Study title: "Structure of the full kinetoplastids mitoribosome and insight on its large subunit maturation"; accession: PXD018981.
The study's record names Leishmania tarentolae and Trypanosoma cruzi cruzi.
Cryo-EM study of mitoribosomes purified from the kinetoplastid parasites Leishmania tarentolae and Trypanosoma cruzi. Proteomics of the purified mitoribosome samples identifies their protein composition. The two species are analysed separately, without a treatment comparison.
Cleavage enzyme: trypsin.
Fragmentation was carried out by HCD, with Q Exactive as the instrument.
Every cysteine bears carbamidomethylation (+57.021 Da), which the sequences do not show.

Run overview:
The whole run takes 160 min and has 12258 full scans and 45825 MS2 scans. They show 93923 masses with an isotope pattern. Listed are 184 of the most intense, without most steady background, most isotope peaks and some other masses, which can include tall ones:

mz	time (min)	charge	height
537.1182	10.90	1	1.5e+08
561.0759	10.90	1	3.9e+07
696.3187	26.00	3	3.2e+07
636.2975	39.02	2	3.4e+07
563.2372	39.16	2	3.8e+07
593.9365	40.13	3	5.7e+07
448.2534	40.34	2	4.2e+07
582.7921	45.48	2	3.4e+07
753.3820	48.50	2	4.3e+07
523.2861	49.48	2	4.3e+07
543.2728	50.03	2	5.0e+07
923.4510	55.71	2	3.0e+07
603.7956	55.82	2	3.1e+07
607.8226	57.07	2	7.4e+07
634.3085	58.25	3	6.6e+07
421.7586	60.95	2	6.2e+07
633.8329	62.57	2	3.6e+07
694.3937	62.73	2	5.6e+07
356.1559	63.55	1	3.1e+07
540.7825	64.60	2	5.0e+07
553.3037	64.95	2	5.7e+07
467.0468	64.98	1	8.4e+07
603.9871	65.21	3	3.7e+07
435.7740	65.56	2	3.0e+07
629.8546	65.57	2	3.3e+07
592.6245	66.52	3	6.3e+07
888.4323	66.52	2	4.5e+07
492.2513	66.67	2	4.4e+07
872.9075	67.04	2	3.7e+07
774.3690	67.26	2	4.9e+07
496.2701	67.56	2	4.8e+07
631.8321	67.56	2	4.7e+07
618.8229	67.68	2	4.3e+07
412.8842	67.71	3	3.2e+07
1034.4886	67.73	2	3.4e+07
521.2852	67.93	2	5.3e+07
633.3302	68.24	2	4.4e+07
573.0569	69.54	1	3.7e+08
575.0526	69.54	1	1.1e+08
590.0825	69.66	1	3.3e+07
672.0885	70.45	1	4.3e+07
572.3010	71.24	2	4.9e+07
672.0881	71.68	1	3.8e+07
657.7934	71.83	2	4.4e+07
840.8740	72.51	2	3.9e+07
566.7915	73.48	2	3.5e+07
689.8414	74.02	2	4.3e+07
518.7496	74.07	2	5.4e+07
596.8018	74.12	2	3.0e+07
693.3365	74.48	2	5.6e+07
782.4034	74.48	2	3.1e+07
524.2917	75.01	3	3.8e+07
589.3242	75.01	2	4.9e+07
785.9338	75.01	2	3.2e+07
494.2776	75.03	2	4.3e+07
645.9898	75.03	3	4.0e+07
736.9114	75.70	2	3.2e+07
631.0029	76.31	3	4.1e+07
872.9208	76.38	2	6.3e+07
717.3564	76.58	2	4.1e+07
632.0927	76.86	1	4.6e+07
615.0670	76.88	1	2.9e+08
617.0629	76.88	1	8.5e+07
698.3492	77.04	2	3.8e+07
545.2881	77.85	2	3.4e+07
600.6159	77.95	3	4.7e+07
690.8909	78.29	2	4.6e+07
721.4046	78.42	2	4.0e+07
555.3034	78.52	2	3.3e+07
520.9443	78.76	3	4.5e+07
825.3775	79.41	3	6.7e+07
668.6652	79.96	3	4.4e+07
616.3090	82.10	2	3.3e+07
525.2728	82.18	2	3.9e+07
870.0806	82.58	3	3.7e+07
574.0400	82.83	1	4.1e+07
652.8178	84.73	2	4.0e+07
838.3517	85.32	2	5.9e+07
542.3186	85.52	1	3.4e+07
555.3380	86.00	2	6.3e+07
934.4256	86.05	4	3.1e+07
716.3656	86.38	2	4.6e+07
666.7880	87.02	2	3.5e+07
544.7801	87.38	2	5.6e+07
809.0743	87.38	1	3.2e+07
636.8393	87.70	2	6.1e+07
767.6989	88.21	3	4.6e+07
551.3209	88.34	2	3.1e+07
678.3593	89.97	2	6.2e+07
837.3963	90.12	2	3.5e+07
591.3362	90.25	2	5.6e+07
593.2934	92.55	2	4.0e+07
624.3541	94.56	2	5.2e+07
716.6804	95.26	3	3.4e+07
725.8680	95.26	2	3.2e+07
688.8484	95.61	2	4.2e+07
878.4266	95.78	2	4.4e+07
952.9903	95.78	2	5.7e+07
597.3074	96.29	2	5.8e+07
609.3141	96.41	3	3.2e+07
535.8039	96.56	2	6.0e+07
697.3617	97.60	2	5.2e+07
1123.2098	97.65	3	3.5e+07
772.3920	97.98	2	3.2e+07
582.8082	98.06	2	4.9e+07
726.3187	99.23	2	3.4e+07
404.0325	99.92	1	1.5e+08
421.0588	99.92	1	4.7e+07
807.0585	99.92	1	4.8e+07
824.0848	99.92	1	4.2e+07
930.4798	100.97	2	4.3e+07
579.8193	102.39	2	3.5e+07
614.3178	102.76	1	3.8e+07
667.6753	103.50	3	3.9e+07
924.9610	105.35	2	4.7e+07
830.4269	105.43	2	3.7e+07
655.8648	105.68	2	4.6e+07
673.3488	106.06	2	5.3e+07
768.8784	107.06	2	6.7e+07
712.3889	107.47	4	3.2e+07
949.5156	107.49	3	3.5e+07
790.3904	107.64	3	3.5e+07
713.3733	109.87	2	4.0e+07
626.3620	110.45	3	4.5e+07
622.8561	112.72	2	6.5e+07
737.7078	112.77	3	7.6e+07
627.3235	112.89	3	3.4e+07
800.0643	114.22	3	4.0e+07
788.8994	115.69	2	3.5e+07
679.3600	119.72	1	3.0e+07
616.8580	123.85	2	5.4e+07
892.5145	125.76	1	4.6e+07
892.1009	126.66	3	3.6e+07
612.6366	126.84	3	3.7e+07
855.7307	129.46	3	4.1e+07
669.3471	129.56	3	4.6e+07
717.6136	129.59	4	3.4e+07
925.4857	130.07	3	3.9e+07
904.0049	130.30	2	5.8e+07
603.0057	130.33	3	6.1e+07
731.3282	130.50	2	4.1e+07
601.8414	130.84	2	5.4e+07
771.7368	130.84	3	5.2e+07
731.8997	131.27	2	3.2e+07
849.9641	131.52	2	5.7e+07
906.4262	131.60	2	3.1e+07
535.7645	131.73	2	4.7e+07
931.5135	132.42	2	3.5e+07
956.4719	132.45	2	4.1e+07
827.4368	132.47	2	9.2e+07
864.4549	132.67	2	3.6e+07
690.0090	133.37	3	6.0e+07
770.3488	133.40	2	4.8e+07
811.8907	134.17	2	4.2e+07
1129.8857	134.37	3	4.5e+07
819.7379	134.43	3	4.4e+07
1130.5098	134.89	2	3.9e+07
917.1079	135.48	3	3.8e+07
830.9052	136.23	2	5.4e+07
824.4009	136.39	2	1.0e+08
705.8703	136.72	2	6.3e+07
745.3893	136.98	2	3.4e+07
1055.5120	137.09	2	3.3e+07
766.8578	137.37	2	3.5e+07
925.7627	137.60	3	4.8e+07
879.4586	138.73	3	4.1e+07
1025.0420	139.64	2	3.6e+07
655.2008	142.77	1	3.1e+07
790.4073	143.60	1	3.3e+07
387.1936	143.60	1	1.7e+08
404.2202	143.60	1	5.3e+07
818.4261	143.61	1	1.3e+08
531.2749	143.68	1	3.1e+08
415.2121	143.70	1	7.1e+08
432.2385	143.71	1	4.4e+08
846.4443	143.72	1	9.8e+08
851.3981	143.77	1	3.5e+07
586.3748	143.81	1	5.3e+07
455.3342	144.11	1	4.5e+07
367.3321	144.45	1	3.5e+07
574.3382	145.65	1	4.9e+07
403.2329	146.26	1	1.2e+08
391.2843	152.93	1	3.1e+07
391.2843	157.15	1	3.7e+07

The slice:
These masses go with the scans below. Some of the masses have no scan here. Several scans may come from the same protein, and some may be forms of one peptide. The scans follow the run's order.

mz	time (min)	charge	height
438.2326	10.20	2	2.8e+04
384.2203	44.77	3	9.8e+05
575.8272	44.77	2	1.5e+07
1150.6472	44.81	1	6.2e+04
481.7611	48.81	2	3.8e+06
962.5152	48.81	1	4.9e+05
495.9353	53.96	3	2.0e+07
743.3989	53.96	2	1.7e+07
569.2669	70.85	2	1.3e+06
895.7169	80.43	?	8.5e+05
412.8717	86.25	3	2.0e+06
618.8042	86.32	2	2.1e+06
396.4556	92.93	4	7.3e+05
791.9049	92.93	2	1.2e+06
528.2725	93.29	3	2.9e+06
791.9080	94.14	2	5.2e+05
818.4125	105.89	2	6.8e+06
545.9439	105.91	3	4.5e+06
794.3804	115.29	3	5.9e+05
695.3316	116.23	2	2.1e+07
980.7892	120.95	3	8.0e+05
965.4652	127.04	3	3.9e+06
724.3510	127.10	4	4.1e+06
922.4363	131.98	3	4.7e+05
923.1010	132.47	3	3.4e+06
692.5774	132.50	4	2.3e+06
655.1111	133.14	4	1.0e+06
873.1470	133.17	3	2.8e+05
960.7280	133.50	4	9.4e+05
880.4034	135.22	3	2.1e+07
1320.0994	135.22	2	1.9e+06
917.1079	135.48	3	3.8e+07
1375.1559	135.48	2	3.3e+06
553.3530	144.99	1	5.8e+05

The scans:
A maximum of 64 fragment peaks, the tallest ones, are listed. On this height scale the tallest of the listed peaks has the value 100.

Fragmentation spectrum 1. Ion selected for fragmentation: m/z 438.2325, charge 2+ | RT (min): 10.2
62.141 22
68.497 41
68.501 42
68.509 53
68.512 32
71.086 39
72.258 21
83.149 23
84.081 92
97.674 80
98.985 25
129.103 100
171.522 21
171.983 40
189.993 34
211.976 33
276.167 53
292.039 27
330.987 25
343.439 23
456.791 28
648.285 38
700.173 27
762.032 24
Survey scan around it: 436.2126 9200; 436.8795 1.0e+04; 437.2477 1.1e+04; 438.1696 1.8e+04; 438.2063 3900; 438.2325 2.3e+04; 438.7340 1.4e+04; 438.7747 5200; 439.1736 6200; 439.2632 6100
Hits:
1) KVAGEDTR [likely]
Source protein: Ribosomal protein S9 (LtaPh_2314400, A0A640KID9), if the peptide is right
Ion assignments:
- immonium K-NH3, 84.081
- y2, 276.167
- y6, 648.285

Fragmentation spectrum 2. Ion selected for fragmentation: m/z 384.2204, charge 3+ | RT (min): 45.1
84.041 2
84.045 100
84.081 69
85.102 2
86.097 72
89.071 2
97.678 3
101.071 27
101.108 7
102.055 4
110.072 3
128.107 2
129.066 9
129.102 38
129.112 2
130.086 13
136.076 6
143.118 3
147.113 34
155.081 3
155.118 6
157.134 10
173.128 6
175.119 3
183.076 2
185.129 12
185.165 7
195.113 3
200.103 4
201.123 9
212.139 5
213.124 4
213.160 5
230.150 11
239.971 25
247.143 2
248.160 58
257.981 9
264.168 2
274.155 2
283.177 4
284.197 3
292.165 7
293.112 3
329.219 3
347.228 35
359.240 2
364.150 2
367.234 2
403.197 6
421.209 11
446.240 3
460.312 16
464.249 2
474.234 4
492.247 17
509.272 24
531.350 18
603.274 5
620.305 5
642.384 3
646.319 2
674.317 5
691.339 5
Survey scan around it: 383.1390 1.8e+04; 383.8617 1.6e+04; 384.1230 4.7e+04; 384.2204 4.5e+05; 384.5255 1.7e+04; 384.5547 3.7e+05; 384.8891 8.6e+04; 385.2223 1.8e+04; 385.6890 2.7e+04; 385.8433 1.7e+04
Hits:
1) KYEAQALVTK [near certain]
Source protein: Ribosomal protein S9 (LtaPh_2314400, A0A640KID9)
Ion assignments:
- immonium E-H2O, 84.045
- immonium K-NH3, 84.081
- immonium L/I, 86.097
- immonium Q, 101.071
- a1, 101.108
- immonium E, 102.055
- y1-H2O, 129.102
- y1-NH3, 130.086
- immonium Y, 136.076
- y1, 147.113
- AL-CO internal, 157.134
- VT-CO internal, 173.128
- AL internal, 185.129
- LV-CO internal, 185.165
- AQ internal, 200.103
- VT internal, 201.123
- LV internal, 213.160
- y2-H2O, 230.150
- y2, 248.160
- a2, 264.168
- b2-H2O, 274.155
- ALV internal, 284.197
- b2, 292.165
- YE internal, 293.112
- y3-H2O, 329.219
- y3, 347.228
- YEA internal, 364.150
- b3-H2O, 403.197
- b3, 421.209
- y4, 460.312
- a4, 464.249
- b4-H2O, 474.234
- b4, 492.247
- y5, 531.350
- b5-NH3, 603.274
- b5, 620.305
- y6-NH3, 642.384
- b6-NH3, 674.317
- b6, 691.339

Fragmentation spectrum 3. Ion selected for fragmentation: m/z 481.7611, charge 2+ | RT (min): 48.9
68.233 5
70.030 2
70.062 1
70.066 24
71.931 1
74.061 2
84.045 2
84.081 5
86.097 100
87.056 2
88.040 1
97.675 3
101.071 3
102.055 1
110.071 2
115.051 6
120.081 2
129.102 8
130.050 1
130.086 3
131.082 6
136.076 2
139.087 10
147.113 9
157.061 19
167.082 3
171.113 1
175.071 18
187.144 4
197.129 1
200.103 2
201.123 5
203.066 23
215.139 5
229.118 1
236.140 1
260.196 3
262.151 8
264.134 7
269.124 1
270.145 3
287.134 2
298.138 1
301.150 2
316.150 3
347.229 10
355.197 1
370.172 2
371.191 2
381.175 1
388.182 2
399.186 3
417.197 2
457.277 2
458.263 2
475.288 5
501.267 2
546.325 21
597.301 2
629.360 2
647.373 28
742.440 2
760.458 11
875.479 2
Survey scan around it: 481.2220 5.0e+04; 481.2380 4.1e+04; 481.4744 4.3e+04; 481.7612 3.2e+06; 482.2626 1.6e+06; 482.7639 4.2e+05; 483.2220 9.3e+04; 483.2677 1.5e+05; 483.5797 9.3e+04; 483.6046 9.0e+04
Hits:
1) SDLTAQSLK [near certain]
Source protein: Ribosomal protein S9 (LtaPh_2314400, A0A640KID9)
Ion assignments:
- immonium T, 74.061
- immonium Q-NH3, 84.045
- immonium K-NH3, 84.081
- immonium L/I, 86.097
- immonium D, 88.040
- immonium Q, 101.071
- y1-H2O, 129.102
- y1-NH3, 130.086
- y1, 147.113
- a2, 175.071
- LT-CO internal, 187.144
- LT-H2O internal, 197.129
- AQ internal, 200.103
- SL internal, 201.123
- b2, 203.066
- LT internal, 215.139
- DL internal, 229.118
- y2, 260.196
- AQS-H2O internal, 269.124
- AQS internal, 287.134
- b3-H2O, 298.138
- TAQ internal, 301.150
- b3, 316.150
- y3, 347.229
- TAQS internal, 388.182
- b4-H2O, 399.186
- b4, 417.197
- y4-H2O, 457.277
- y4-NH3, 458.263
- y4, 475.288
- y5, 546.325
- y6-H2O, 629.360
- y6, 647.373
- y7-H2O, 742.440
- y7, 760.458
- y8, 875.479

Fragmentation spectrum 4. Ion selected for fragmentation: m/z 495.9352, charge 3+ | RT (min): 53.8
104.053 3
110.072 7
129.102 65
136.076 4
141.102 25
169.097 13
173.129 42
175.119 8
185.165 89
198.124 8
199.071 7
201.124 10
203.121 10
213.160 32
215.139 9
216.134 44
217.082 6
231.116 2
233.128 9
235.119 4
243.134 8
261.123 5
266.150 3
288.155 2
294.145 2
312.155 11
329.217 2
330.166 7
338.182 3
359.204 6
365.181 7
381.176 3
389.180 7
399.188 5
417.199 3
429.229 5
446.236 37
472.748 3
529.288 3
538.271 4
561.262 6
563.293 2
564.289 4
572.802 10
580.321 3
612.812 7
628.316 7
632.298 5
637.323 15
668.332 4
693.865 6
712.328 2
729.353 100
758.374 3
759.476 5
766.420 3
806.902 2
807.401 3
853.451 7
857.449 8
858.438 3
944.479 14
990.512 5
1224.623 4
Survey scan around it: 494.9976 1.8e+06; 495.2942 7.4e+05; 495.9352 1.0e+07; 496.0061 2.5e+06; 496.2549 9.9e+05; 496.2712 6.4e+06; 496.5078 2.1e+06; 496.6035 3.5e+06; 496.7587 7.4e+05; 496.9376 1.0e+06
Hits:
1) VLESLSKPADSPSR [near certain]
Source protein: Ribosomal protein S9 (LtaPh_2314400, A0A640KID9)
Ion assignments:
- PA-CO internal, 141.102
- PA internal, 169.097
- y1, 175.119
- a2, 185.165
- SK-H2O internal, 198.124
- ES-H2O internal, 199.071
- b2, 213.160
- LE-CO internal, 215.139
- SK internal, 216.134
- ES internal, 217.082
- LE internal, 243.134
- SLS internal, 288.155
- LES-H2O internal, 312.155
- LSK internal, 329.217
- LES internal, 330.166
- y3, 359.204
- y7²⁺, 365.181
- ESLS internal, 417.199
- y4, 446.236
- y9²⁺, 472.748
- y10²⁺, 529.288
- y5, 561.262
- y11-NH3²⁺, 564.289
- y11²⁺, 572.802
- y12-H2O²⁺, 628.316
- y6, 632.298
- y12²⁺, 637.323
- y13²⁺, 693.865
- y7-NH3, 712.328
- y7, 729.353
- y8, 857.449
- y9, 944.479
Apparently also in the isolation window: SLPAPYQPHHSSVNKYR/4 at m/z 496.01, with b2 201.124, y2 338.182, y4 580.321, y6 766.420, y7 853.451, y8 990.512, y10 1224.623

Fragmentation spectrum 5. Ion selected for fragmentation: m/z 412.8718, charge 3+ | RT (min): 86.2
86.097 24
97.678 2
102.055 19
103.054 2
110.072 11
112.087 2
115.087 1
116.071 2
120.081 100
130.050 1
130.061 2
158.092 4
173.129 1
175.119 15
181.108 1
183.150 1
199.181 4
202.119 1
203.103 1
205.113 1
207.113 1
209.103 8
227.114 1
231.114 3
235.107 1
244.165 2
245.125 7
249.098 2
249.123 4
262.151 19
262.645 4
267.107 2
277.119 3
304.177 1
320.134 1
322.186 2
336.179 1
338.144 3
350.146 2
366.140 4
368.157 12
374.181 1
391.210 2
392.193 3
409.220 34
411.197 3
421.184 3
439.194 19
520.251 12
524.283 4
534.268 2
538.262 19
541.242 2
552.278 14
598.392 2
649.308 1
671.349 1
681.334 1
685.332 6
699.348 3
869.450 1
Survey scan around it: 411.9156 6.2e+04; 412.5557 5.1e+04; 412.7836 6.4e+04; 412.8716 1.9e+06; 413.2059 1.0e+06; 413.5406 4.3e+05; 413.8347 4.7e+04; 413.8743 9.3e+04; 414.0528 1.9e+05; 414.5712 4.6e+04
Hits:
1) TEHALFEFSR [near certain]
Source protein: Ribosomal protein S9 (LtaPh_2314400, A0A640KID9)
Ion assignments:
- immonium L/I, 86.097
- immonium E, 102.055
- immonium H, 110.072
- immonium R-NH3, 112.087
- immonium F, 120.081
- y1-NH3, 158.092
- y1, 175.119
- HA-CO internal, 181.108
- a2, 203.103
- y3²⁺, 205.113
- FS-CO internal, 207.113
- HA internal, 209.103
- FS internal, 235.107
- y2-NH3, 245.125
- EH-H2O internal, 249.098
- FE-CO internal, 249.123
- y2, 262.151
- EH internal, 267.107
- FE internal, 277.119
- EHA-H2O internal, 320.134
- HAL internal, 322.186
- EHA internal, 338.144
- b3-H2O, 350.146
- b3, 368.157
- y3-H2O, 391.210
- y3-NH3, 392.193
- y3, 409.220
- a4, 411.197
- b4-H2O, 421.184
- b4, 439.194
- y4-H2O, 520.251
- a5, 524.283
- b5-H2O, 534.268
- y4, 538.262
- b5, 552.278
- a6, 671.349
- b6-H2O, 681.334
- y5, 685.332
- b6, 699.348
- y7, 869.450

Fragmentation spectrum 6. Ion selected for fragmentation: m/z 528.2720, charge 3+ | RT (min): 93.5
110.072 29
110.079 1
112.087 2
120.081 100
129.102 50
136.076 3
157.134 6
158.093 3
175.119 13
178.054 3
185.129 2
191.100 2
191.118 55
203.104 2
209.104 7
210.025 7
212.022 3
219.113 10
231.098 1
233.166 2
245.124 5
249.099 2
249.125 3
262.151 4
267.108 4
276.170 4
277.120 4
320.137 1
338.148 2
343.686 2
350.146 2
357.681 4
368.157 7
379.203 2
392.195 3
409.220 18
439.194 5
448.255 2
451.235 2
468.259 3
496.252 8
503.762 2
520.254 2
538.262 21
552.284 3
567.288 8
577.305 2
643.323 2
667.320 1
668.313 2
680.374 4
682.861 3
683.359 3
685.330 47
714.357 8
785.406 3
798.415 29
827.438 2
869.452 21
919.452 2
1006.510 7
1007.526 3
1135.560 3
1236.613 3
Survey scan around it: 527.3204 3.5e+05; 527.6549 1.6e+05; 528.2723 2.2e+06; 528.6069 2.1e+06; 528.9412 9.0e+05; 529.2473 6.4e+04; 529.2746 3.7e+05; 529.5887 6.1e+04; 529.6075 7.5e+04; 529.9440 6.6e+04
Compared with scan 5, the neutral mass is about 346.20 Da heavier. Recurring here: that scan's y1, y2, y3, y4, y5 and y7. Moved by the same mass: that scan's b3 to 714.357 (b6 here).
Hits:
1) AFKTEHALFEFSR [near certain]
Source protein: Ribosomal protein S9 (LtaPh_2314400, A0A640KID9)
Ion assignments:
- immonium H, 110.072
- immonium R-NH3, 112.087
- immonium F, 120.081
- AL-CO internal, 157.134
- y1-NH3, 158.093
- y1, 175.119
- AL internal, 185.129
- a2, 191.118
- TE-CO internal, 203.104
- HA internal, 209.104
- b2, 219.113
- TE internal, 231.098
- y2-NH3, 245.124
- EH-H2O internal, 249.099
- FE-CO internal, 249.125
- y2, 262.151
- EH internal, 267.108
- FK internal, 276.170
- FE internal, 277.120
- EHA-H2O internal, 320.137
- EHA internal, 338.148
- TEH-H2O internal, 350.146
- b6²⁺, 357.681
- TEH internal, 368.157
- y3-NH3, 392.195
- y3, 409.220
- TEHA internal, 439.194
- b4, 448.255
- KTEH internal, 496.252
- y8²⁺, 503.762
- y4-H2O, 520.254
- y4, 538.262
- b5, 577.305
- y5-H2O, 667.320
- y5, 685.330
- b6, 714.357
- y6, 798.415
- y7, 869.452
- y8, 1006.510
- y9, 1135.560

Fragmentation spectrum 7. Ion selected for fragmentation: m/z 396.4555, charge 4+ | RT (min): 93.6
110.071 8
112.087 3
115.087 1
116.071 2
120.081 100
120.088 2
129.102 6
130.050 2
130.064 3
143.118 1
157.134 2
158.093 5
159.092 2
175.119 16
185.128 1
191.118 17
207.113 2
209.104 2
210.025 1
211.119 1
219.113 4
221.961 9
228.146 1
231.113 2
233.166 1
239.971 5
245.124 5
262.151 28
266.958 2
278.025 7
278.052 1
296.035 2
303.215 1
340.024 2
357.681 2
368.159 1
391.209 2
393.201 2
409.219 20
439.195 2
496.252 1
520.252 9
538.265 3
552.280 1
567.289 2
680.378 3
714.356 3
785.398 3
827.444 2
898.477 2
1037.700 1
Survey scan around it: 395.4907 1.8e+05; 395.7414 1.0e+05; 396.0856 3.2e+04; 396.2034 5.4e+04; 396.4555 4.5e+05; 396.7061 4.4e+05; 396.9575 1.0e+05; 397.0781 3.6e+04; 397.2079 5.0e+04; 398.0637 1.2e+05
The same neutral mass as scan 6, at another charge and at about the same time. Shared peaks include that scan's b2, b6, b6²⁺, y1, y2, y3 and y4.
Hits:
1) AFKTEHALFEFSR [near certain]
Source protein: Ribosomal protein S9 (LtaPh_2314400, A0A640KID9)
Ion assignments:
- immonium H, 110.071
- immonium R-NH3, 112.087
- immonium F, 120.081
- AL-CO internal, 157.134
- y1-NH3, 158.093
- y1, 175.119
- AL internal, 185.128
- a2, 191.118
- HA internal, 209.104
- b2, 219.113
- y2-NH3, 245.124
- y2, 262.151
- b6²⁺, 357.681
- TEH internal, 368.159
- y3-H2O, 391.209
- b7²⁺, 393.201
- y3, 409.219
- TEHA internal, 439.195
- KTEH internal, 496.252
- y4-H2O, 520.252
- y4, 538.265
- b6, 714.356
- b7, 785.398
- b8, 898.477

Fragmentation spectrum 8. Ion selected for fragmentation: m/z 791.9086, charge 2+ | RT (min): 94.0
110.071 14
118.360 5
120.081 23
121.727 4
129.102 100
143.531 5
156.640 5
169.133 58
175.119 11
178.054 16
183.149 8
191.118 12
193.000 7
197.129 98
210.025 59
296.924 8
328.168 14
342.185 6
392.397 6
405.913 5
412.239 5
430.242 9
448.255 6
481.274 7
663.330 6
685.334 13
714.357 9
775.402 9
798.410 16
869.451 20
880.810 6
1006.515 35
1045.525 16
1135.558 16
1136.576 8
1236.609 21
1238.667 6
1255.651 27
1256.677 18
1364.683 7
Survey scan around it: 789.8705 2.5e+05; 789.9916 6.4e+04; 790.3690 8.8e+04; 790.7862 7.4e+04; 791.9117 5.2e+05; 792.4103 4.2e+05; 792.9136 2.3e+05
The same neutral mass as scan 6, in a different charge state and at about the same time. Recurring here: that scan's b4, b6, y1, y5, y6, y7, y8 and y9.
Hits:
1) AFKTEHALFEFSR [near certain]
Source protein: Ribosomal protein S9 (LtaPh_2314400, A0A640KID9)
Ion assignments:
- immonium H, 110.071
- immonium F, 120.081
- y1, 175.119
- a2, 191.118
- b4-H2O, 430.242
- b4, 448.255
- y5, 685.334
- b6, 714.357
- y6, 798.410
- y7, 869.451
- y8, 1006.515
- y9, 1135.558
- y10, 1236.609
- y11, 1364.683

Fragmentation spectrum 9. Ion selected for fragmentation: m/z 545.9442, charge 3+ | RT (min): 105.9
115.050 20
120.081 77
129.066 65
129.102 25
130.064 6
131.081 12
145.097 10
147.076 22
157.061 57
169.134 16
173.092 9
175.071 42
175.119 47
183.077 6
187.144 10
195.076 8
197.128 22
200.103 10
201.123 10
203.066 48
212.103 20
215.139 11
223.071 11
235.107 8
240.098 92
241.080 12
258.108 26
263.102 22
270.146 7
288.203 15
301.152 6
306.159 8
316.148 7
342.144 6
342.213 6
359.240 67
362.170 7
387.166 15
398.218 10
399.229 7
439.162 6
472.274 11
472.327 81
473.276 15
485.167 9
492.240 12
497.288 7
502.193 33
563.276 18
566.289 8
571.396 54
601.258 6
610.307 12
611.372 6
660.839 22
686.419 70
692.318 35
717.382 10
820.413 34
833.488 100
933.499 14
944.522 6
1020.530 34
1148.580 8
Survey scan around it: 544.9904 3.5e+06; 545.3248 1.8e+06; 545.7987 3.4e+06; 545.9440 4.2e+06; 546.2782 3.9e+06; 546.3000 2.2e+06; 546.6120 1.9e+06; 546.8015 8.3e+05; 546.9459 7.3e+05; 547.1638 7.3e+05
Relative to scan 3, the neutral mass is about 673.30 Da heavier. The peaks in common include scan 3's b2 and b3. Moved by the same mass: that scan's y1 to 820.413 (y6 here), y2 to 933.499 (y7 here), y3 to 1020.530 (y8 here), y4 to 1148.580 (y9 here).
Hits:
1) SDLTAQSLKEAWMR [near certain]
Source protein: Ribosomal protein S9 (LtaPh_2314400, A0A640KID9)
Ion assignments:
- a2, 175.071
- y1, 175.119
- b2, 203.066
- TAQ internal, 301.152
- y2, 306.159
- b3, 316.148
- EAW internal, 387.166
- y3, 492.240
- y4, 563.276
- y9-NH3²⁺, 566.289
- y11²⁺, 660.839
- y5, 692.318
- y12²⁺, 717.382
- y6, 820.413
- y7, 933.499
- y8, 1020.530
- y9, 1148.580
Apparently also in the isolation window: EQFDVIALR/2 at m/z 545.80, with b2 258.108, y2 288.203, y3 359.240, y4 472.327, y5 571.396, y6 686.419, y7 833.488

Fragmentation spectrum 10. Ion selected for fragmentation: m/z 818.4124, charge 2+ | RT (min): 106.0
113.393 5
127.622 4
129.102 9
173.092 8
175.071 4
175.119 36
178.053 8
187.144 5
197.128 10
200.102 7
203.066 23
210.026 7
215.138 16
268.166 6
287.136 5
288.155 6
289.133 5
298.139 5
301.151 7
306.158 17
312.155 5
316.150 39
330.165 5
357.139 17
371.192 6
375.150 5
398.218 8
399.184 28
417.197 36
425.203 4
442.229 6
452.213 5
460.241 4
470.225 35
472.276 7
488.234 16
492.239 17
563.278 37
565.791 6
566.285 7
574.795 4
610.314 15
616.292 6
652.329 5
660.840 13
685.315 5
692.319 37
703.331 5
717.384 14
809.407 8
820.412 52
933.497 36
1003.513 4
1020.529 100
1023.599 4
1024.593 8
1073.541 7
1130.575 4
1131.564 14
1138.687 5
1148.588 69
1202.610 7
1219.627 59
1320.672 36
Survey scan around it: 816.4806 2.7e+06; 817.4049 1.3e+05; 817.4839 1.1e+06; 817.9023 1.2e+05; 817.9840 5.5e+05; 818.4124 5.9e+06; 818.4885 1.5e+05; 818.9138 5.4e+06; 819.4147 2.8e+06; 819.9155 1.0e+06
Same neutral mass as scan 9, at another charge and at about the same time. The peaks in common include scan 9's y4, y5, y6, y7, y8, y9, y11²⁺ and y12²⁺.
Hits:
1) SDLTAQSLKEAWMR [near certain]
Source protein: Ribosomal protein S9 (LtaPh_2314400, A0A640KID9)
Ion assignments:
- TA internal, 173.092
- a2, 175.071
- y1, 175.119
- LT-CO internal, 187.144
- LT-H2O internal, 197.128
- AQ internal, 200.102
- b2, 203.066
- LT internal, 215.138
- AQS internal, 287.136
- a3, 288.155
- y2-NH3, 289.133
- b3-H2O, 298.139
- TAQ internal, 301.151
- y2, 306.158
- DLT-H2O internal, 312.155
- b3, 316.150
- DLT internal, 330.165
- b4-H2O, 399.184
- b4, 417.197
- a5, 460.241
- b5-H2O, 470.225
- b5, 488.234
- y3, 492.239
- y4, 563.278
- y9-H2O²⁺, 565.791
- y9-NH3²⁺, 566.285
- y9²⁺, 574.795
- y10²⁺, 610.314
- b6, 616.292
- y11-NH3²⁺, 652.329
- y11²⁺, 660.840
- b7-H2O, 685.315
- y5, 692.319
- b7, 703.331
- y12²⁺, 717.384
- precursor-H2O²⁺, 809.407
- y6, 820.412
- y7, 933.497
- y8-NH3, 1003.513
- y8, 1020.529
- b10, 1073.541
- y9-H2O, 1130.575
- y9-NH3, 1131.564
- y9, 1148.588
- y10-NH3, 1202.610
- y10, 1219.627
- y11, 1320.672

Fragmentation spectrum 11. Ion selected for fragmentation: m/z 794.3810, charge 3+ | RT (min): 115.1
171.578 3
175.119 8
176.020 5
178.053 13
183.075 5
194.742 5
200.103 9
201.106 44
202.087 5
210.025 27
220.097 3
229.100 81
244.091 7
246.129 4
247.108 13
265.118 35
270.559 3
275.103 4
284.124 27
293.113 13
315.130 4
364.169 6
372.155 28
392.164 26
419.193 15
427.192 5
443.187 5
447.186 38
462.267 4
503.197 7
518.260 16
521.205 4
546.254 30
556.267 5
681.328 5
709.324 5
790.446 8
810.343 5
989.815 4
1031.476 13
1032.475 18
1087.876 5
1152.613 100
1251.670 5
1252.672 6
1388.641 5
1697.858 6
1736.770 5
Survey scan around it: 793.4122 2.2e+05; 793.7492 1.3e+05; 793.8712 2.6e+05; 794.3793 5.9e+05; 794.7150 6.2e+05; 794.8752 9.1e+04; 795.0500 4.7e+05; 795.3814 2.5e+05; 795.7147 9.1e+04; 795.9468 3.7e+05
Hits:
1) EYPMYPGEYVPAGHNTLSSLR [very likely]
Source protein: Ribosomal protein S9 (LtaPh_2314400, A0A640KID9)
Ion assignments:
- y1, 175.119
- a2, 265.118
- b2-H2O, 275.103
- PGE internal, 284.124
- b2, 293.113
- b3-H2O, 372.155
- YPM internal, 392.164
- YPGE internal, 447.186
- y4, 462.267
- b4-H2O, 503.197
- b4, 521.205
- PGEYV internal, 546.254
- y7, 790.446
- y11, 1152.613
- y12, 1251.670
- y12 iso1, 1252.672
- y16, 1697.858

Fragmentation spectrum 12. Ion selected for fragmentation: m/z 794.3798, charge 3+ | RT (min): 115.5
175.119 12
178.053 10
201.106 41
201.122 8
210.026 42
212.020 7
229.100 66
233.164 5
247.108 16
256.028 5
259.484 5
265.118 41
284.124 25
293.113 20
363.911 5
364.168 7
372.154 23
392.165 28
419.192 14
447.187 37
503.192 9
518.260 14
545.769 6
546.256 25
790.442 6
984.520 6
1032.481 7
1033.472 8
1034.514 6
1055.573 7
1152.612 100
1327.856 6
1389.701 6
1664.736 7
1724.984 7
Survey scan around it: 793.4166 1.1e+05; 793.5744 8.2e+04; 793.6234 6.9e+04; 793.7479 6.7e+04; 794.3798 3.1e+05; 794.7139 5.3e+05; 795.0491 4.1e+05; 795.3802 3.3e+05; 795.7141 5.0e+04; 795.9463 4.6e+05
The same precursor as scan 11 and at about the same time. Recurring here: that scan's b2, y1, y7 and y11.
Hits:
1) EYPMYPGEYVPAGHNTLSSLR [very likely]
Source protein: Ribosomal protein S9 (LtaPh_2314400, A0A640KID9)
Ion assignments:
- y1, 175.119
- a2, 265.118
- PGE internal, 284.124
- b2, 293.113
- b3-H2O, 372.154
- YPM internal, 392.165
- YPGE internal, 447.187
- b4-H2O, 503.192
- PGEYV internal, 546.256
- y7, 790.442
- y9, 984.520
- y11, 1152.612

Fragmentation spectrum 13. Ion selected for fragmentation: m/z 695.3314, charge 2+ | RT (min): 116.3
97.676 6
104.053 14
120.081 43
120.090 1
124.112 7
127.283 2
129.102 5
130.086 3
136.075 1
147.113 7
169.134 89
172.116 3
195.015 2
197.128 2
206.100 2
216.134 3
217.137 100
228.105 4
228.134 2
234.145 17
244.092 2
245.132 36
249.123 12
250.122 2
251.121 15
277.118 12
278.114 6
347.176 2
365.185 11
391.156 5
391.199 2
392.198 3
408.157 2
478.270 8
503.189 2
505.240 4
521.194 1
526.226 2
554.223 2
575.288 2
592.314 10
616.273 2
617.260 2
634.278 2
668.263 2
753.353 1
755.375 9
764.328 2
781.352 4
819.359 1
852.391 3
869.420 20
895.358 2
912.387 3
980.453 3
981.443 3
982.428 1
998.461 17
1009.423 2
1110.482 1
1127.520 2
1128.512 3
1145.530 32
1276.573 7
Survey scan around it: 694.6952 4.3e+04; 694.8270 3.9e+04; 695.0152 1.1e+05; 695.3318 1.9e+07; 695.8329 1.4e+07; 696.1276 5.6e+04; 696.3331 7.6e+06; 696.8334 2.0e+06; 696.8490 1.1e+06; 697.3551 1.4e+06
Hits:
1) IMFENYNLMSK [near certain]
Source protein: Ribosomal protein S9 (LtaPh_2314400, A0A640KID9)
Ion assignments:
- immonium M, 104.053
- immonium F, 120.081
- y1-H2O, 129.102
- y1-NH3, 130.086
- immonium Y, 136.075
- y1, 147.113
- y2-H2O, 216.134
- a2, 217.137
- NL internal, 228.134
- y2, 234.145
- EN internal, 244.092
- b2, 245.132
- FE-CO internal, 249.123
- FE internal, 277.118
- NY internal, 278.114
- y3-H2O, 347.176
- y3, 365.185
- YNL internal, 391.199
- b3, 392.198
- MFE internal, 408.157
- y4, 478.270
- NYNL internal, 505.240
- FENY internal, 554.223
- y5-NH3, 575.288
- y5, 592.314
- y6, 755.375
- y7-NH3, 852.391
- y7, 869.420
- b7-NH3, 895.358
- b7, 912.387
- y8-H2O, 980.453
- y8-NH3, 981.443
- y8, 998.461
- y9-H2O, 1127.520
- y9-NH3, 1128.512
- y9, 1145.530
- y10, 1276.573

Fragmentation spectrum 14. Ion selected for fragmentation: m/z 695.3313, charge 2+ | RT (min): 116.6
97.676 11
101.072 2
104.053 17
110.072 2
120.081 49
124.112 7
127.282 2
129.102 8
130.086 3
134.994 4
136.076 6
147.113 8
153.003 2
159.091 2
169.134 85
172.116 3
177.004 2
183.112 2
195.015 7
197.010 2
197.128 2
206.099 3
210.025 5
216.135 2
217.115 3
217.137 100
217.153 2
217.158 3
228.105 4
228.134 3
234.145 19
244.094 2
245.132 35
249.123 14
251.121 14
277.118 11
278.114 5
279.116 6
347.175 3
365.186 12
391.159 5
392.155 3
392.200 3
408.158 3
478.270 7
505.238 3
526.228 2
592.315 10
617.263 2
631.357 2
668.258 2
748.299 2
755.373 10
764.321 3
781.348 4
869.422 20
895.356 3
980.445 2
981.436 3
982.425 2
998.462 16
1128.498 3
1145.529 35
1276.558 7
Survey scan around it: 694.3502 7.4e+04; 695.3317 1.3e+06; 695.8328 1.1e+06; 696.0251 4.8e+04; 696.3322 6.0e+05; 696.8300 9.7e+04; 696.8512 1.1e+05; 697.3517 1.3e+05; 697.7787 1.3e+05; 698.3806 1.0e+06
Same precursor as scan 13 and at about the same time. The peaks in common include that scan's y2, y3, y4, y5, y6, y7, y8 and y9.
Hits:
1) IMFENYNLMSK [near certain]
Source protein: Ribosomal protein S9 (LtaPh_2314400, A0A640KID9)
Ion assignments:
- immonium M, 104.053
- immonium F, 120.081
- y1-H2O, 129.102
- y1-NH3, 130.086
- immonium Y, 136.076
- y1, 147.113
- y2-H2O, 216.135
- y2-NH3, 217.115
- a2, 217.137
- NL internal, 228.134
- y2, 234.145
- EN internal, 244.094
- b2, 245.132
- FE-CO internal, 249.123
- MF-CO internal, 251.121
- FE internal, 277.118
- NY internal, 278.114
- MF internal, 279.116
- y3-H2O, 347.175
- y3, 365.186
- FEN internal, 391.159
- NYN internal, 392.155
- b3, 392.200
- MFE internal, 408.158
- y4, 478.270
- NYNL internal, 505.238
- y5, 592.315
- y6, 755.373
- y7, 869.422
- y8-H2O, 980.445
- y8-NH3, 981.436
- y8, 998.462
- y9-NH3, 1128.498
- y9, 1145.529

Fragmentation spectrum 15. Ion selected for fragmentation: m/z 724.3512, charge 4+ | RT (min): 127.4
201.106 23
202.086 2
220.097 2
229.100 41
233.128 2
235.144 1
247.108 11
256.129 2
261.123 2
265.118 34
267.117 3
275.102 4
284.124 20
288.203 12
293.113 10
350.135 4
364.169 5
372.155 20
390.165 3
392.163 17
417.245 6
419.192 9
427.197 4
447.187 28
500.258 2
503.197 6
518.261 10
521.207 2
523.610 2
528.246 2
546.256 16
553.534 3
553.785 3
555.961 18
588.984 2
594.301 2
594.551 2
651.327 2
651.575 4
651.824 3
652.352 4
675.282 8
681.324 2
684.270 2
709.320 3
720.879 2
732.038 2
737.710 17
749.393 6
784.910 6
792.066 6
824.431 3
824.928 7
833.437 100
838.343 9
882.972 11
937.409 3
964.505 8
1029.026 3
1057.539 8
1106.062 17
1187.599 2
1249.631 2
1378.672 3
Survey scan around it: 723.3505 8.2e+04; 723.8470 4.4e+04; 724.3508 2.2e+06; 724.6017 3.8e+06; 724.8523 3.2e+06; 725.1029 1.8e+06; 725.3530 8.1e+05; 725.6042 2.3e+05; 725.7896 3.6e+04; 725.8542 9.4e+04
Hits:
1) EYPMYPGEYVPAGHNTLSSLRDELR [near certain]
Source protein: Ribosomal protein S9 (LtaPh_2314400, A0A640KID9)
Ion assignments:
- PM-CO internal, 201.106
- PM internal, 229.100
- YP-CO internal, 233.128
- YP internal, 261.123
- a2, 265.118
- b2-H2O, 275.102
- PGE internal, 284.124
- y2, 288.203
- b2, 293.113
- GEY internal, 350.135
- b3-H2O, 372.155
- b3, 390.165
- YPM internal, 392.163
- y3, 417.245
- YPGE internal, 447.187
- b4-H2O, 503.197
- b4, 521.207
- y14³⁺, 523.610
- PGEYV internal, 546.256
- y15³⁺, 555.961
- y16³⁺, 588.984
- y23⁴⁺, 651.327
- y23⁴⁺ iso1, 651.575
- y23⁴⁺ iso2, 651.824
- y11²⁺, 652.352
- PMYPGE internal, 675.282
- b5, 684.270
- y12²⁺, 720.879
- y20³⁺, 737.710
- y13²⁺, 749.393
- y14²⁺, 784.910
- y21³⁺, 792.066
- y15-H2O²⁺, 824.431
- y15-NH3²⁺, 824.928
- y15²⁺, 833.437
- b7, 838.343
- y16²⁺, 882.972
- y17²⁺, 964.505
- y18²⁺, 1029.026
- y19²⁺, 1057.539
- y20²⁺, 1106.062
- y21²⁺, 1187.599

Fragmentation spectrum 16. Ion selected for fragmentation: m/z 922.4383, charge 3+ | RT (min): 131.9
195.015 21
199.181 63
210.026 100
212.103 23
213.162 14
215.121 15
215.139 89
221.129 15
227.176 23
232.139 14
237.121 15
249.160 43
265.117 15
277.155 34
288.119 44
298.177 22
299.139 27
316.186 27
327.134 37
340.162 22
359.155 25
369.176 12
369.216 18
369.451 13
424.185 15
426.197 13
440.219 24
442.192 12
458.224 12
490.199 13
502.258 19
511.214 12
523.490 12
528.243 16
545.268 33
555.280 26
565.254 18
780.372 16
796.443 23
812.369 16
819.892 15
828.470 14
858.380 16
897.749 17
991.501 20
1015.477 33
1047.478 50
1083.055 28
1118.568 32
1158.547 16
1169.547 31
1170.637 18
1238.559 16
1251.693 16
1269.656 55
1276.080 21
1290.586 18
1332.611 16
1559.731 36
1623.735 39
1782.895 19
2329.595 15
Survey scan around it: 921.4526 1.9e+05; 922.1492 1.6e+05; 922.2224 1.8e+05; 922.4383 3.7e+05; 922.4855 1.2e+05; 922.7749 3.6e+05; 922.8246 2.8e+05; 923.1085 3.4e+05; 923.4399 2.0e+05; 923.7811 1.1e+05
Hits:
1) TITADAVGLDNAPGHYTNFLEWM(+15.99)GR [very likely]
Source protein: Ribosomal protein S9 (LtaPh_2314400, A0A640KID9)
Ion assignments:
- b2, 215.139
- y2, 232.139
- TAD internal, 288.119
- b3-H2O, 298.177
- b3, 316.186
- NAPG internal, 340.162
- TADA internal, 359.155
- b4-H2O, 369.216
- b5, 502.258
- b6-H2O, 555.280
- y4, 565.254
- y13-CH4SO²⁺, 780.372
- y13²⁺, 812.369
- y18-CH4SO²⁺, 1015.477
- y18²⁺, 1047.478
- y9, 1169.547
- y23²⁺, 1276.080
- y10, 1332.611
- y13-CH4SO, 1559.731
- y13, 1623.735

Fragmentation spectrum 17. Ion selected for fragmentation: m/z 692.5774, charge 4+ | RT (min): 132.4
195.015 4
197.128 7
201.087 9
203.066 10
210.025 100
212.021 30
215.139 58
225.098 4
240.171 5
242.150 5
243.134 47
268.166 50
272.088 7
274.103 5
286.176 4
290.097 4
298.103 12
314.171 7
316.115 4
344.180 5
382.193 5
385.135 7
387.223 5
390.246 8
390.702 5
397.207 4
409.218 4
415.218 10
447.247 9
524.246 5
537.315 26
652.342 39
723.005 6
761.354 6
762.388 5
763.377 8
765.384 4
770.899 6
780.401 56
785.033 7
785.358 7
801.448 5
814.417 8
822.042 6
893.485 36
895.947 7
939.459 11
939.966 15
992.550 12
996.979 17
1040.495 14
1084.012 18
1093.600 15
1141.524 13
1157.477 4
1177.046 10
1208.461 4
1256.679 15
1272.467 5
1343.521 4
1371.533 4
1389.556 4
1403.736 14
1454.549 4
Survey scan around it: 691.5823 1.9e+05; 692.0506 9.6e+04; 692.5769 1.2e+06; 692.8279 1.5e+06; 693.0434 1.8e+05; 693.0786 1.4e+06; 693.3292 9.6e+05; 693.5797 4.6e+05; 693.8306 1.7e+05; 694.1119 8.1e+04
Hits:
1) ATLEADSSDSYSHFYTVLQDFSRK [near certain]
Source protein: Ribosomal protein S9 (LtaPh_2314400, A0A640KID9)
Ion assignments:
- TL-H2O internal, 197.128
- EA internal, 201.087
- DS internal, 203.066
- TL internal, 215.139
- SH internal, 225.098
- LQ internal, 242.150
- LE internal, 243.134
- b3-H2O, 268.166
- DSS-H2O internal, 272.088
- ADS internal, 274.103
- b3, 286.176
- DSS internal, 290.097
- EAD-H2O internal, 298.103
- LEA internal, 314.171
- EAD internal, 316.115
- TLE internal, 344.180
- y6-NH3²⁺, 382.193
- a4, 387.223
- y3, 390.246
- y6²⁺, 390.702
- b4-H2O, 397.207
- b4, 415.218
- y7²⁺, 447.247
- y4, 537.315
- y5, 652.342
- y18³⁺, 723.005
- y19³⁺, 761.354
- y6-H2O, 762.388
- y6-NH3, 763.377
- y12²⁺, 770.899
- y6, 780.401
- y20³⁺, 785.033
- y13²⁺, 814.417
- y7, 893.485
- y14²⁺, 895.947
- y15²⁺, 939.459
- y15²⁺ iso1, 939.966
- y8, 992.550
- y16²⁺, 996.979
- y17²⁺, 1040.495
- y18²⁺, 1084.012
- y9, 1093.600
- y19²⁺, 1141.524
- y20²⁺, 1177.046
- y11, 1403.736

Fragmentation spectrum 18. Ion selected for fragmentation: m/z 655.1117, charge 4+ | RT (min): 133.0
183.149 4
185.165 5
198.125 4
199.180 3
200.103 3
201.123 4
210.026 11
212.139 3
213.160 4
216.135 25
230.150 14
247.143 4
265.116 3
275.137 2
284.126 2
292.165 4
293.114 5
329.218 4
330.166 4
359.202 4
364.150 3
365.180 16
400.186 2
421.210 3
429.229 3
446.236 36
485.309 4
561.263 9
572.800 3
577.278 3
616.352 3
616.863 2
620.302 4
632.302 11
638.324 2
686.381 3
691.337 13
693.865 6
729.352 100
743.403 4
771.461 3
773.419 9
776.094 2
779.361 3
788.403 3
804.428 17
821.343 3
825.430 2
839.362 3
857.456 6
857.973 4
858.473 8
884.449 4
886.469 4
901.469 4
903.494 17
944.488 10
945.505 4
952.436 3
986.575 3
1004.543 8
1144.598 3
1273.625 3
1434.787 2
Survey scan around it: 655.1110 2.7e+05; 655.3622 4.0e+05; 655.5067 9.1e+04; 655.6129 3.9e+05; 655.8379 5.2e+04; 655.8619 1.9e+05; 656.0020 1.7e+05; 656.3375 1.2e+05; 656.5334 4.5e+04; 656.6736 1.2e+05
Compared with scan 4, this peptide measures about 1131.63 Da heavier. Shared peaks include scan 4's y5, y6, y7, y7²⁺, y8, y9, y11²⁺ and y13²⁺.
Hits:
1) KYEAQALVTKVLESLSKPADSPSR [near certain]
Source protein: Ribosomal protein S9 (LtaPh_2314400, A0A640KID9)
Ion assignments:
- LV-CO internal, 185.165
- SK-H2O internal, 198.125
- AQ internal, 200.103
- VT internal, 201.123
- TK-H2O internal, 212.139
- LV internal, 213.160
- SK internal, 216.135
- TK internal, 230.150
- YE-CO internal, 265.116
- b2-NH3, 275.137
- PAD internal, 284.126
- b2, 292.165
- YE internal, 293.114
- VTK internal, 329.218
- LES internal, 330.166
- y3, 359.202
- YEA internal, 364.150
- y7²⁺, 365.180
- EAQA internal, 400.186
- b3, 421.210
- y8²⁺, 429.229
- y4, 446.236
- y5, 561.263
- y11²⁺, 572.800
- b11²⁺, 616.352
- b5, 620.302
- y6, 632.302
- b19³⁺, 686.381
- b6, 691.337
- y13²⁺, 693.865
- y7, 729.352
- y14²⁺, 743.403
- y22³⁺, 776.094
- b7, 804.428
- y8, 857.456
- y16²⁺, 857.973
- y16²⁺ iso1, 858.473
- b8-NH3, 886.469
- b8, 903.494
- y9, 944.488
- b9, 1004.543
- y11, 1144.598
- y12, 1273.625

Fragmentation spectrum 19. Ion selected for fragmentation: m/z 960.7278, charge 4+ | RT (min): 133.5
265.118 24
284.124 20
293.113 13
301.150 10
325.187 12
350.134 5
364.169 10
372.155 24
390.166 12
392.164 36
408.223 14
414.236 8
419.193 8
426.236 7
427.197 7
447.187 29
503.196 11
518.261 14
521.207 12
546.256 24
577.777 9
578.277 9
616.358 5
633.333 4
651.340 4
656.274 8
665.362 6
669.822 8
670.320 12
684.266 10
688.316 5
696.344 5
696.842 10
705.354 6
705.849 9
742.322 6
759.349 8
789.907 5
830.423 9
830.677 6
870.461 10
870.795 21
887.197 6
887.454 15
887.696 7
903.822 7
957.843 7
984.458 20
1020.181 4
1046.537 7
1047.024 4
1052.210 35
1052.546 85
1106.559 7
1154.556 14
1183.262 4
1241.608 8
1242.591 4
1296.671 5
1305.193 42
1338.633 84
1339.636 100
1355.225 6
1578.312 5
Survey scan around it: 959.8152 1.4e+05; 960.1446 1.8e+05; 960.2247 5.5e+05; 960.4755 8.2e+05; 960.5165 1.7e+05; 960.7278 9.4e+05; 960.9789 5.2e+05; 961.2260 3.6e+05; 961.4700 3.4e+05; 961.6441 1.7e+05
Hits:
1) EYPMYPGEYVPAGHNTLSSLRDELRSDLTAQSLK as its M+2 isotope [toss-up]
Source protein: Ribosomal protein S9 (LtaPh_2314400, A0A640KID9), if the peptide is right
Ion assignments:
- a2, 265.118
- PGE internal, 284.124
- b2, 293.113
- TAQ internal, 301.150
- VPAG internal, 325.187
- GEY internal, 350.134
- b3-H2O, 372.155
- b3, 390.166
- YPM internal, 392.164
- LTAQ internal, 414.236
- YPGE internal, 447.187
- b4-H2O, 503.196
- b4, 521.207
- PGEYV internal, 546.256
- y11²⁺, 616.358
- a5, 656.274
- b5, 684.266
- y24³⁺, 870.461
- y24³⁺ iso1, 870.795
- y32⁴⁺, 887.197
- y32⁴⁺ iso1, 887.454
- y26³⁺, 957.843
- y29³⁺, 1052.210
- y29³⁺ iso1, 1052.546
- y30³⁺, 1106.559
- y24-NH3²⁺, 1296.671
- y24²⁺, 1305.193

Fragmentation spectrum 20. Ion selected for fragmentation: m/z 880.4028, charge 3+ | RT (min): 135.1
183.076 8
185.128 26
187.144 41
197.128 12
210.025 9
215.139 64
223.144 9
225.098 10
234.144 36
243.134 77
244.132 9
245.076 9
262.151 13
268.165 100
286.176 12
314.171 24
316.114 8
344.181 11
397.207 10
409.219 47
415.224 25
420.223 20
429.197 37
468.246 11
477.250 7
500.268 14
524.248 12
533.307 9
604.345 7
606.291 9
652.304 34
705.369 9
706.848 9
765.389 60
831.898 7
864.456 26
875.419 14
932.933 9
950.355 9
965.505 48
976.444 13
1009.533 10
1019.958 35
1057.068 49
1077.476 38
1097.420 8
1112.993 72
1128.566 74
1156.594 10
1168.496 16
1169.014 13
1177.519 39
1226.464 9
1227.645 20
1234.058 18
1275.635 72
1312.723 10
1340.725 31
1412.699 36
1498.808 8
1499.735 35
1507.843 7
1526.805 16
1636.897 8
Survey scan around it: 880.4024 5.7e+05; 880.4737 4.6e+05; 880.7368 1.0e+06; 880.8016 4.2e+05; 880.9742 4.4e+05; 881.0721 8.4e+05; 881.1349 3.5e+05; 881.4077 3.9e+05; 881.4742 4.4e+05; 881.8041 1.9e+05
Against scan 17, this peptide measures about 128.09 Da lighter. Recurring here: that scan's b3 and b4. Moved by the same mass: scan 17's y3 to 262.151 (y2 here), y4 to 409.219 (y3 here), y5 to 524.248 (y4 here), y6 to 652.304 (y5 here), y7 to 765.389 (y6 here).
Hits:
1) ATLEADSSDSYSHFYTVLQDFSR [near certain]
Source protein: Ribosomal protein S9 (LtaPh_2314400, A0A640KID9)
Ion assignments:
- TL-CO internal, 187.144
- TL-H2O internal, 197.128
- TL internal, 215.139
- SH internal, 225.098
- LE internal, 243.134
- y2, 262.151
- b3-H2O, 268.165
- b3, 286.176
- LEA internal, 314.171
- EAD internal, 316.114
- TLE internal, 344.181
- b4-H2O, 397.207
- y3, 409.219
- b4, 415.224
- LEAD internal, 429.197
- b5-H2O, 468.246
- y4, 524.248
- y5, 652.304
- y11²⁺, 706.848
- y6, 765.389
- y13²⁺, 831.898
- y7, 864.456
- y14²⁺, 875.419
- y15²⁺, 932.933
- y8, 965.505
- y16²⁺, 976.444
- y17²⁺, 1019.958
- y18²⁺, 1077.476
- y19²⁺, 1112.993
- y9, 1128.566
- y20-H2O²⁺, 1168.496
- y20-NH3²⁺, 1169.014
- y20²⁺, 1177.519
- y21²⁺, 1234.058
- y10, 1275.635
- y11, 1412.699
- y12, 1499.735

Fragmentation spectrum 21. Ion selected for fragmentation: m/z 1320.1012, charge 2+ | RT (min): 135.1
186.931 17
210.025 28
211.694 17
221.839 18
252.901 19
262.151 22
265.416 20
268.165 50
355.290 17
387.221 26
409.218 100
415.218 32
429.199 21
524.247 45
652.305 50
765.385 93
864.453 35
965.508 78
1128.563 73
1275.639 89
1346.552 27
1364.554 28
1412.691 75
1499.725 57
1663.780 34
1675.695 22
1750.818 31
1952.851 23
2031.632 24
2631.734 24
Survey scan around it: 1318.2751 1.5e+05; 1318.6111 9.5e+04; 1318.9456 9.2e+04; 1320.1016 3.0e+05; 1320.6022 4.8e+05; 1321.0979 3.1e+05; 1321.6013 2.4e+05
The same neutral mass as scan 20, at another charge and at about the same time. Shared peaks include that scan's y5, y6, y7, y8, y9, y10, y11 and y12.
Hits:
1) ATLEADSSDSYSHFYTVLQDFSR [near certain]
Source protein: Ribosomal protein S9 (LtaPh_2314400, A0A640KID9)
Ion assignments:
- y2, 262.151
- b3-H2O, 268.165
- a4, 387.221
- y3, 409.218
- b4, 415.218
- LEAD internal, 429.199
- y4, 524.247
- y5, 652.305
- y6, 765.385
- y7, 864.453
- y8, 965.508
- y9, 1128.563
- y10, 1275.639
- b13-H2O, 1346.552
- b13, 1364.554
- y11, 1412.691
- y12, 1499.725

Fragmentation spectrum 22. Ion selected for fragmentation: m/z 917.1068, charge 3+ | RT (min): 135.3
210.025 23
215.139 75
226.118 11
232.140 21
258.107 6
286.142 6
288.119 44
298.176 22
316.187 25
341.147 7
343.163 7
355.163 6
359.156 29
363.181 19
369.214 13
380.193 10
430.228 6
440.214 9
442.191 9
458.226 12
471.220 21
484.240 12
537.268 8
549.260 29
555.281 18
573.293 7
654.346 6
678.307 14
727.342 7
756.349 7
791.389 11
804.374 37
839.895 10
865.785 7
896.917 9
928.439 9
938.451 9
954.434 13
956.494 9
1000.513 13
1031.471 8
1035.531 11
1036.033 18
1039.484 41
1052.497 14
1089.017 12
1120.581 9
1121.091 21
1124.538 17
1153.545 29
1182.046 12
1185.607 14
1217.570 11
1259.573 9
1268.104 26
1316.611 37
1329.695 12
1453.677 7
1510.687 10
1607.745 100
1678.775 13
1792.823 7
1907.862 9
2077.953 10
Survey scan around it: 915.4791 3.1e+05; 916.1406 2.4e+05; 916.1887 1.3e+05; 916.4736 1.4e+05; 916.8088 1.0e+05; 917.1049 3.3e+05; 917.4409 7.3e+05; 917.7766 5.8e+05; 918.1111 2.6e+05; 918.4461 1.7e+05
Compared with scan 16, the neutral mass is about 15.99 Da lighter. Shared peaks include scan 16's b2, b3 and y2. Shifted by that mass, divided by the ion's charge: scan 16's y4 to 549.260, y9 to 1153.545, y10 to 1316.611, y13 to 1607.745, y13²⁺ to 804.374.
Hits:
1) TITADAVGLDNAPGHYTNFLEWMGR [near certain]
Source protein: Ribosomal protein S9 (LtaPh_2314400, A0A640KID9)
Ion assignments:
- b2, 215.139
- APG internal, 226.118
- y2, 232.140
- ADA internal, 258.107
- DAV internal, 286.142
- TAD internal, 288.119
- b3-H2O, 298.176
- b3, 316.187
- LDN internal, 343.163
- TADA internal, 359.156
- y3, 363.181
- b4-H2O, 369.214
- b5-H2O, 484.240
- y4, 549.260
- b6-H2O, 555.281
- b6, 573.293
- b7-H2O, 654.346
- y5, 678.307
- y11²⁺, 727.342
- y6, 791.389
- y13²⁺, 804.374
- y14²⁺, 839.895
- y15²⁺, 896.917
- y7, 938.451
- y16²⁺, 954.434
- y18²⁺, 1039.484
- y8, 1052.497
- y19²⁺, 1089.017
- y20²⁺, 1124.538
- y9, 1153.545
- y21²⁺, 1182.046
- y22²⁺, 1217.570
- b23²⁺, 1259.573
- y23²⁺, 1268.104
- y10, 1316.611
- y11, 1453.677
- y12, 1510.687
- y13, 1607.745
- y14, 1678.775
- y15, 1792.823
- y16, 1907.862
- y18, 2077.953

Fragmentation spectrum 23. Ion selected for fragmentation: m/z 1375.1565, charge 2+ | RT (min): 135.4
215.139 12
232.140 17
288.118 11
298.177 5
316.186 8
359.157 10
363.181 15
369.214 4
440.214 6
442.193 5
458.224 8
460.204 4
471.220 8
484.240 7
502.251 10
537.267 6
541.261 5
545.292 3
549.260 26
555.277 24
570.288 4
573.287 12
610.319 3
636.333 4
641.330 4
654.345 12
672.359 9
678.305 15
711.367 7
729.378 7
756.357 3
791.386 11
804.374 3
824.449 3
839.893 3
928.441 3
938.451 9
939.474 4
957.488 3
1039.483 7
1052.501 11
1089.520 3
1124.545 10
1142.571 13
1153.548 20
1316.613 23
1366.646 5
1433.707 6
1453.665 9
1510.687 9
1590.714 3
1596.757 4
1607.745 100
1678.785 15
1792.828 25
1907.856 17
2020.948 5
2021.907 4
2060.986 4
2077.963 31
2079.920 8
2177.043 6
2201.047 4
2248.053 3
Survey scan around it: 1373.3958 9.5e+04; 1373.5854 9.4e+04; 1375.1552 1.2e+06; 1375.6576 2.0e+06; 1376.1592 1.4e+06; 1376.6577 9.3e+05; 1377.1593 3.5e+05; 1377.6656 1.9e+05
The same neutral mass as scan 22, in a different charge state and at about the same time. Shared peaks include scan 22's y13²⁺, y14, y14²⁺, y15, y16, y18, y18²⁺ and y20²⁺.
Hits:
1) TITADAVGLDNAPGHYTNFLEWMGR [near certain]
Source protein: Ribosomal protein S9 (LtaPh_2314400, A0A640KID9)
Ion assignments:
- b2, 215.139
- y2, 232.140
- TAD internal, 288.118
- b3-H2O, 298.177
- b3, 316.186
- TADA internal, 359.157
- y3, 363.181
- b4-H2O, 369.214
- b5-H2O, 484.240
- b5, 502.251
- a6, 545.292
- y4, 549.260
- b6-H2O, 555.277
- b6, 573.287
- b7-H2O, 654.345
- b7, 672.359
- y5, 678.305
- b8-H2O, 711.367
- b8, 729.378
- y6, 791.386
- y13²⁺, 804.374
- b9-H2O, 824.449
- y14²⁺, 839.893
- y7, 938.451
- b10-H2O, 939.474
- b10, 957.488
- y18²⁺, 1039.483
- y8, 1052.501
- y20²⁺, 1124.545
- b12, 1142.571
- y9, 1153.548
- y10, 1316.613
- precursor-NH3²⁺, 1366.646
- b15, 1433.707
- y11, 1453.665
- y12, 1510.687
- y13-NH3, 1590.714
- b16, 1596.757
- y13, 1607.745
- y14, 1678.785
- y15, 1792.828
- y16, 1907.856
- y17, 2020.948
- y18, 2077.963
- y19, 2177.043
- b21, 2201.047
- y20, 2248.053

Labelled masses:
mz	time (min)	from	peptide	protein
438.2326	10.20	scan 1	KVAGEDTR (uncertain)	Ribosomal protein S9 (A0A640KID9), if the peptide is right
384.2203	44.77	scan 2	KYEAQALVTK	Ribosomal protein S9 (A0A640KID9)
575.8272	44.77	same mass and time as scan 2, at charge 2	KYEAQALVTK	Ribosomal protein S9 (A0A640KID9)
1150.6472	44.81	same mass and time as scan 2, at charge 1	KYEAQALVTK	Ribosomal protein S9 (A0A640KID9)
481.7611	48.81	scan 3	SDLTAQSLK	Ribosomal protein S9 (A0A640KID9)
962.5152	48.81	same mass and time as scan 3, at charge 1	SDLTAQSLK	Ribosomal protein S9 (A0A640KID9)
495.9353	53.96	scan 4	VLESLSKPADSPSR	Ribosomal protein S9 (A0A640KID9)
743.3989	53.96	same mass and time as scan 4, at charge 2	VLESLSKPADSPSR	Ribosomal protein S9 (A0A640KID9)
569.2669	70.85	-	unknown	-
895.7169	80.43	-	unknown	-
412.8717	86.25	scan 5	TEHALFEFSR	Ribosomal protein S9 (A0A640KID9)
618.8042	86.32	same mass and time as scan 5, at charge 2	TEHALFEFSR	Ribosomal protein S9 (A0A640KID9)
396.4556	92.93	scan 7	AFKTEHALFEFSR	Ribosomal protein S9 (A0A640KID9)
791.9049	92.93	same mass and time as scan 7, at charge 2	AFKTEHALFEFSR	Ribosomal protein S9 (A0A640KID9)
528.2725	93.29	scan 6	AFKTEHALFEFSR	Ribosomal protein S9 (A0A640KID9)
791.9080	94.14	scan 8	AFKTEHALFEFSR	Ribosomal protein S9 (A0A640KID9)
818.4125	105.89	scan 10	SDLTAQSLKEAWMR	Ribosomal protein S9 (A0A640KID9)
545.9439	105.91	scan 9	SDLTAQSLKEAWMR	Ribosomal protein S9 (A0A640KID9)
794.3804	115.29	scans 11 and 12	EYPMYPGEYVPAGHNTLSSLR	Ribosomal protein S9 (A0A640KID9)
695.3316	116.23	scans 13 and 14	IMFENYNLMSK	Ribosomal protein S9 (A0A640KID9)
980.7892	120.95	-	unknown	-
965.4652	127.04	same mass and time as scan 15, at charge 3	EYPMYPGEYVPAGHNTLSSLRDELR	Ribosomal protein S9 (A0A640KID9)
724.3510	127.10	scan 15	EYPMYPGEYVPAGHNTLSSLRDELR	Ribosomal protein S9 (A0A640KID9)
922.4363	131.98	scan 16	TITADAVGLDNAPGHYTNFLEWM(+15.99)GR	Ribosomal protein S9 (A0A640KID9)
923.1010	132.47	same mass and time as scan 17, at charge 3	ATLEADSSDSYSHFYTVLQDFSRK	Ribosomal protein S9 (A0A640KID9)
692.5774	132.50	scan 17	ATLEADSSDSYSHFYTVLQDFSRK	Ribosomal protein S9 (A0A640KID9)
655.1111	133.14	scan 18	KYEAQALVTKVLESLSKPADSPSR	Ribosomal protein S9 (A0A640KID9)
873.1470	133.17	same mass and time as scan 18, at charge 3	KYEAQALVTKVLESLSKPADSPSR	Ribosomal protein S9 (A0A640KID9)
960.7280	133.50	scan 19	EYPMYPGEYVPAGHNTLSSLRDELRSDLTAQSLK as its M+2 isotope (uncertain)	Ribosomal protein S9 (A0A640KID9), if the peptide is right
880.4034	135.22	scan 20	ATLEADSSDSYSHFYTVLQDFSR	Ribosomal protein S9 (A0A640KID9)
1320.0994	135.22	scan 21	ATLEADSSDSYSHFYTVLQDFSR	Ribosomal protein S9 (A0A640KID9)
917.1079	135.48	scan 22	TITADAVGLDNAPGHYTNFLEWMGR	Ribosomal protein S9 (A0A640KID9)
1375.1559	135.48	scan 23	TITADAVGLDNAPGHYTNFLEWMGR	Ribosomal protein S9 (A0A640KID9)
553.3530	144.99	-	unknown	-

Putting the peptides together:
- Scans 2, 3, 4, 5, 6, 7, 8, 9, 10, 11, 12, 13, 14, 15, 16, 17, 18, 20, 21, 22 and 23: 13 peptides of Ribosomal protein S9 (LtaPh_2314400, A0A640KID9). These scans cover residues 88-126, 164-187, 192-216, 222-234 and 244-278 of its 441 residues. Scans 1 and 19 may belong here too.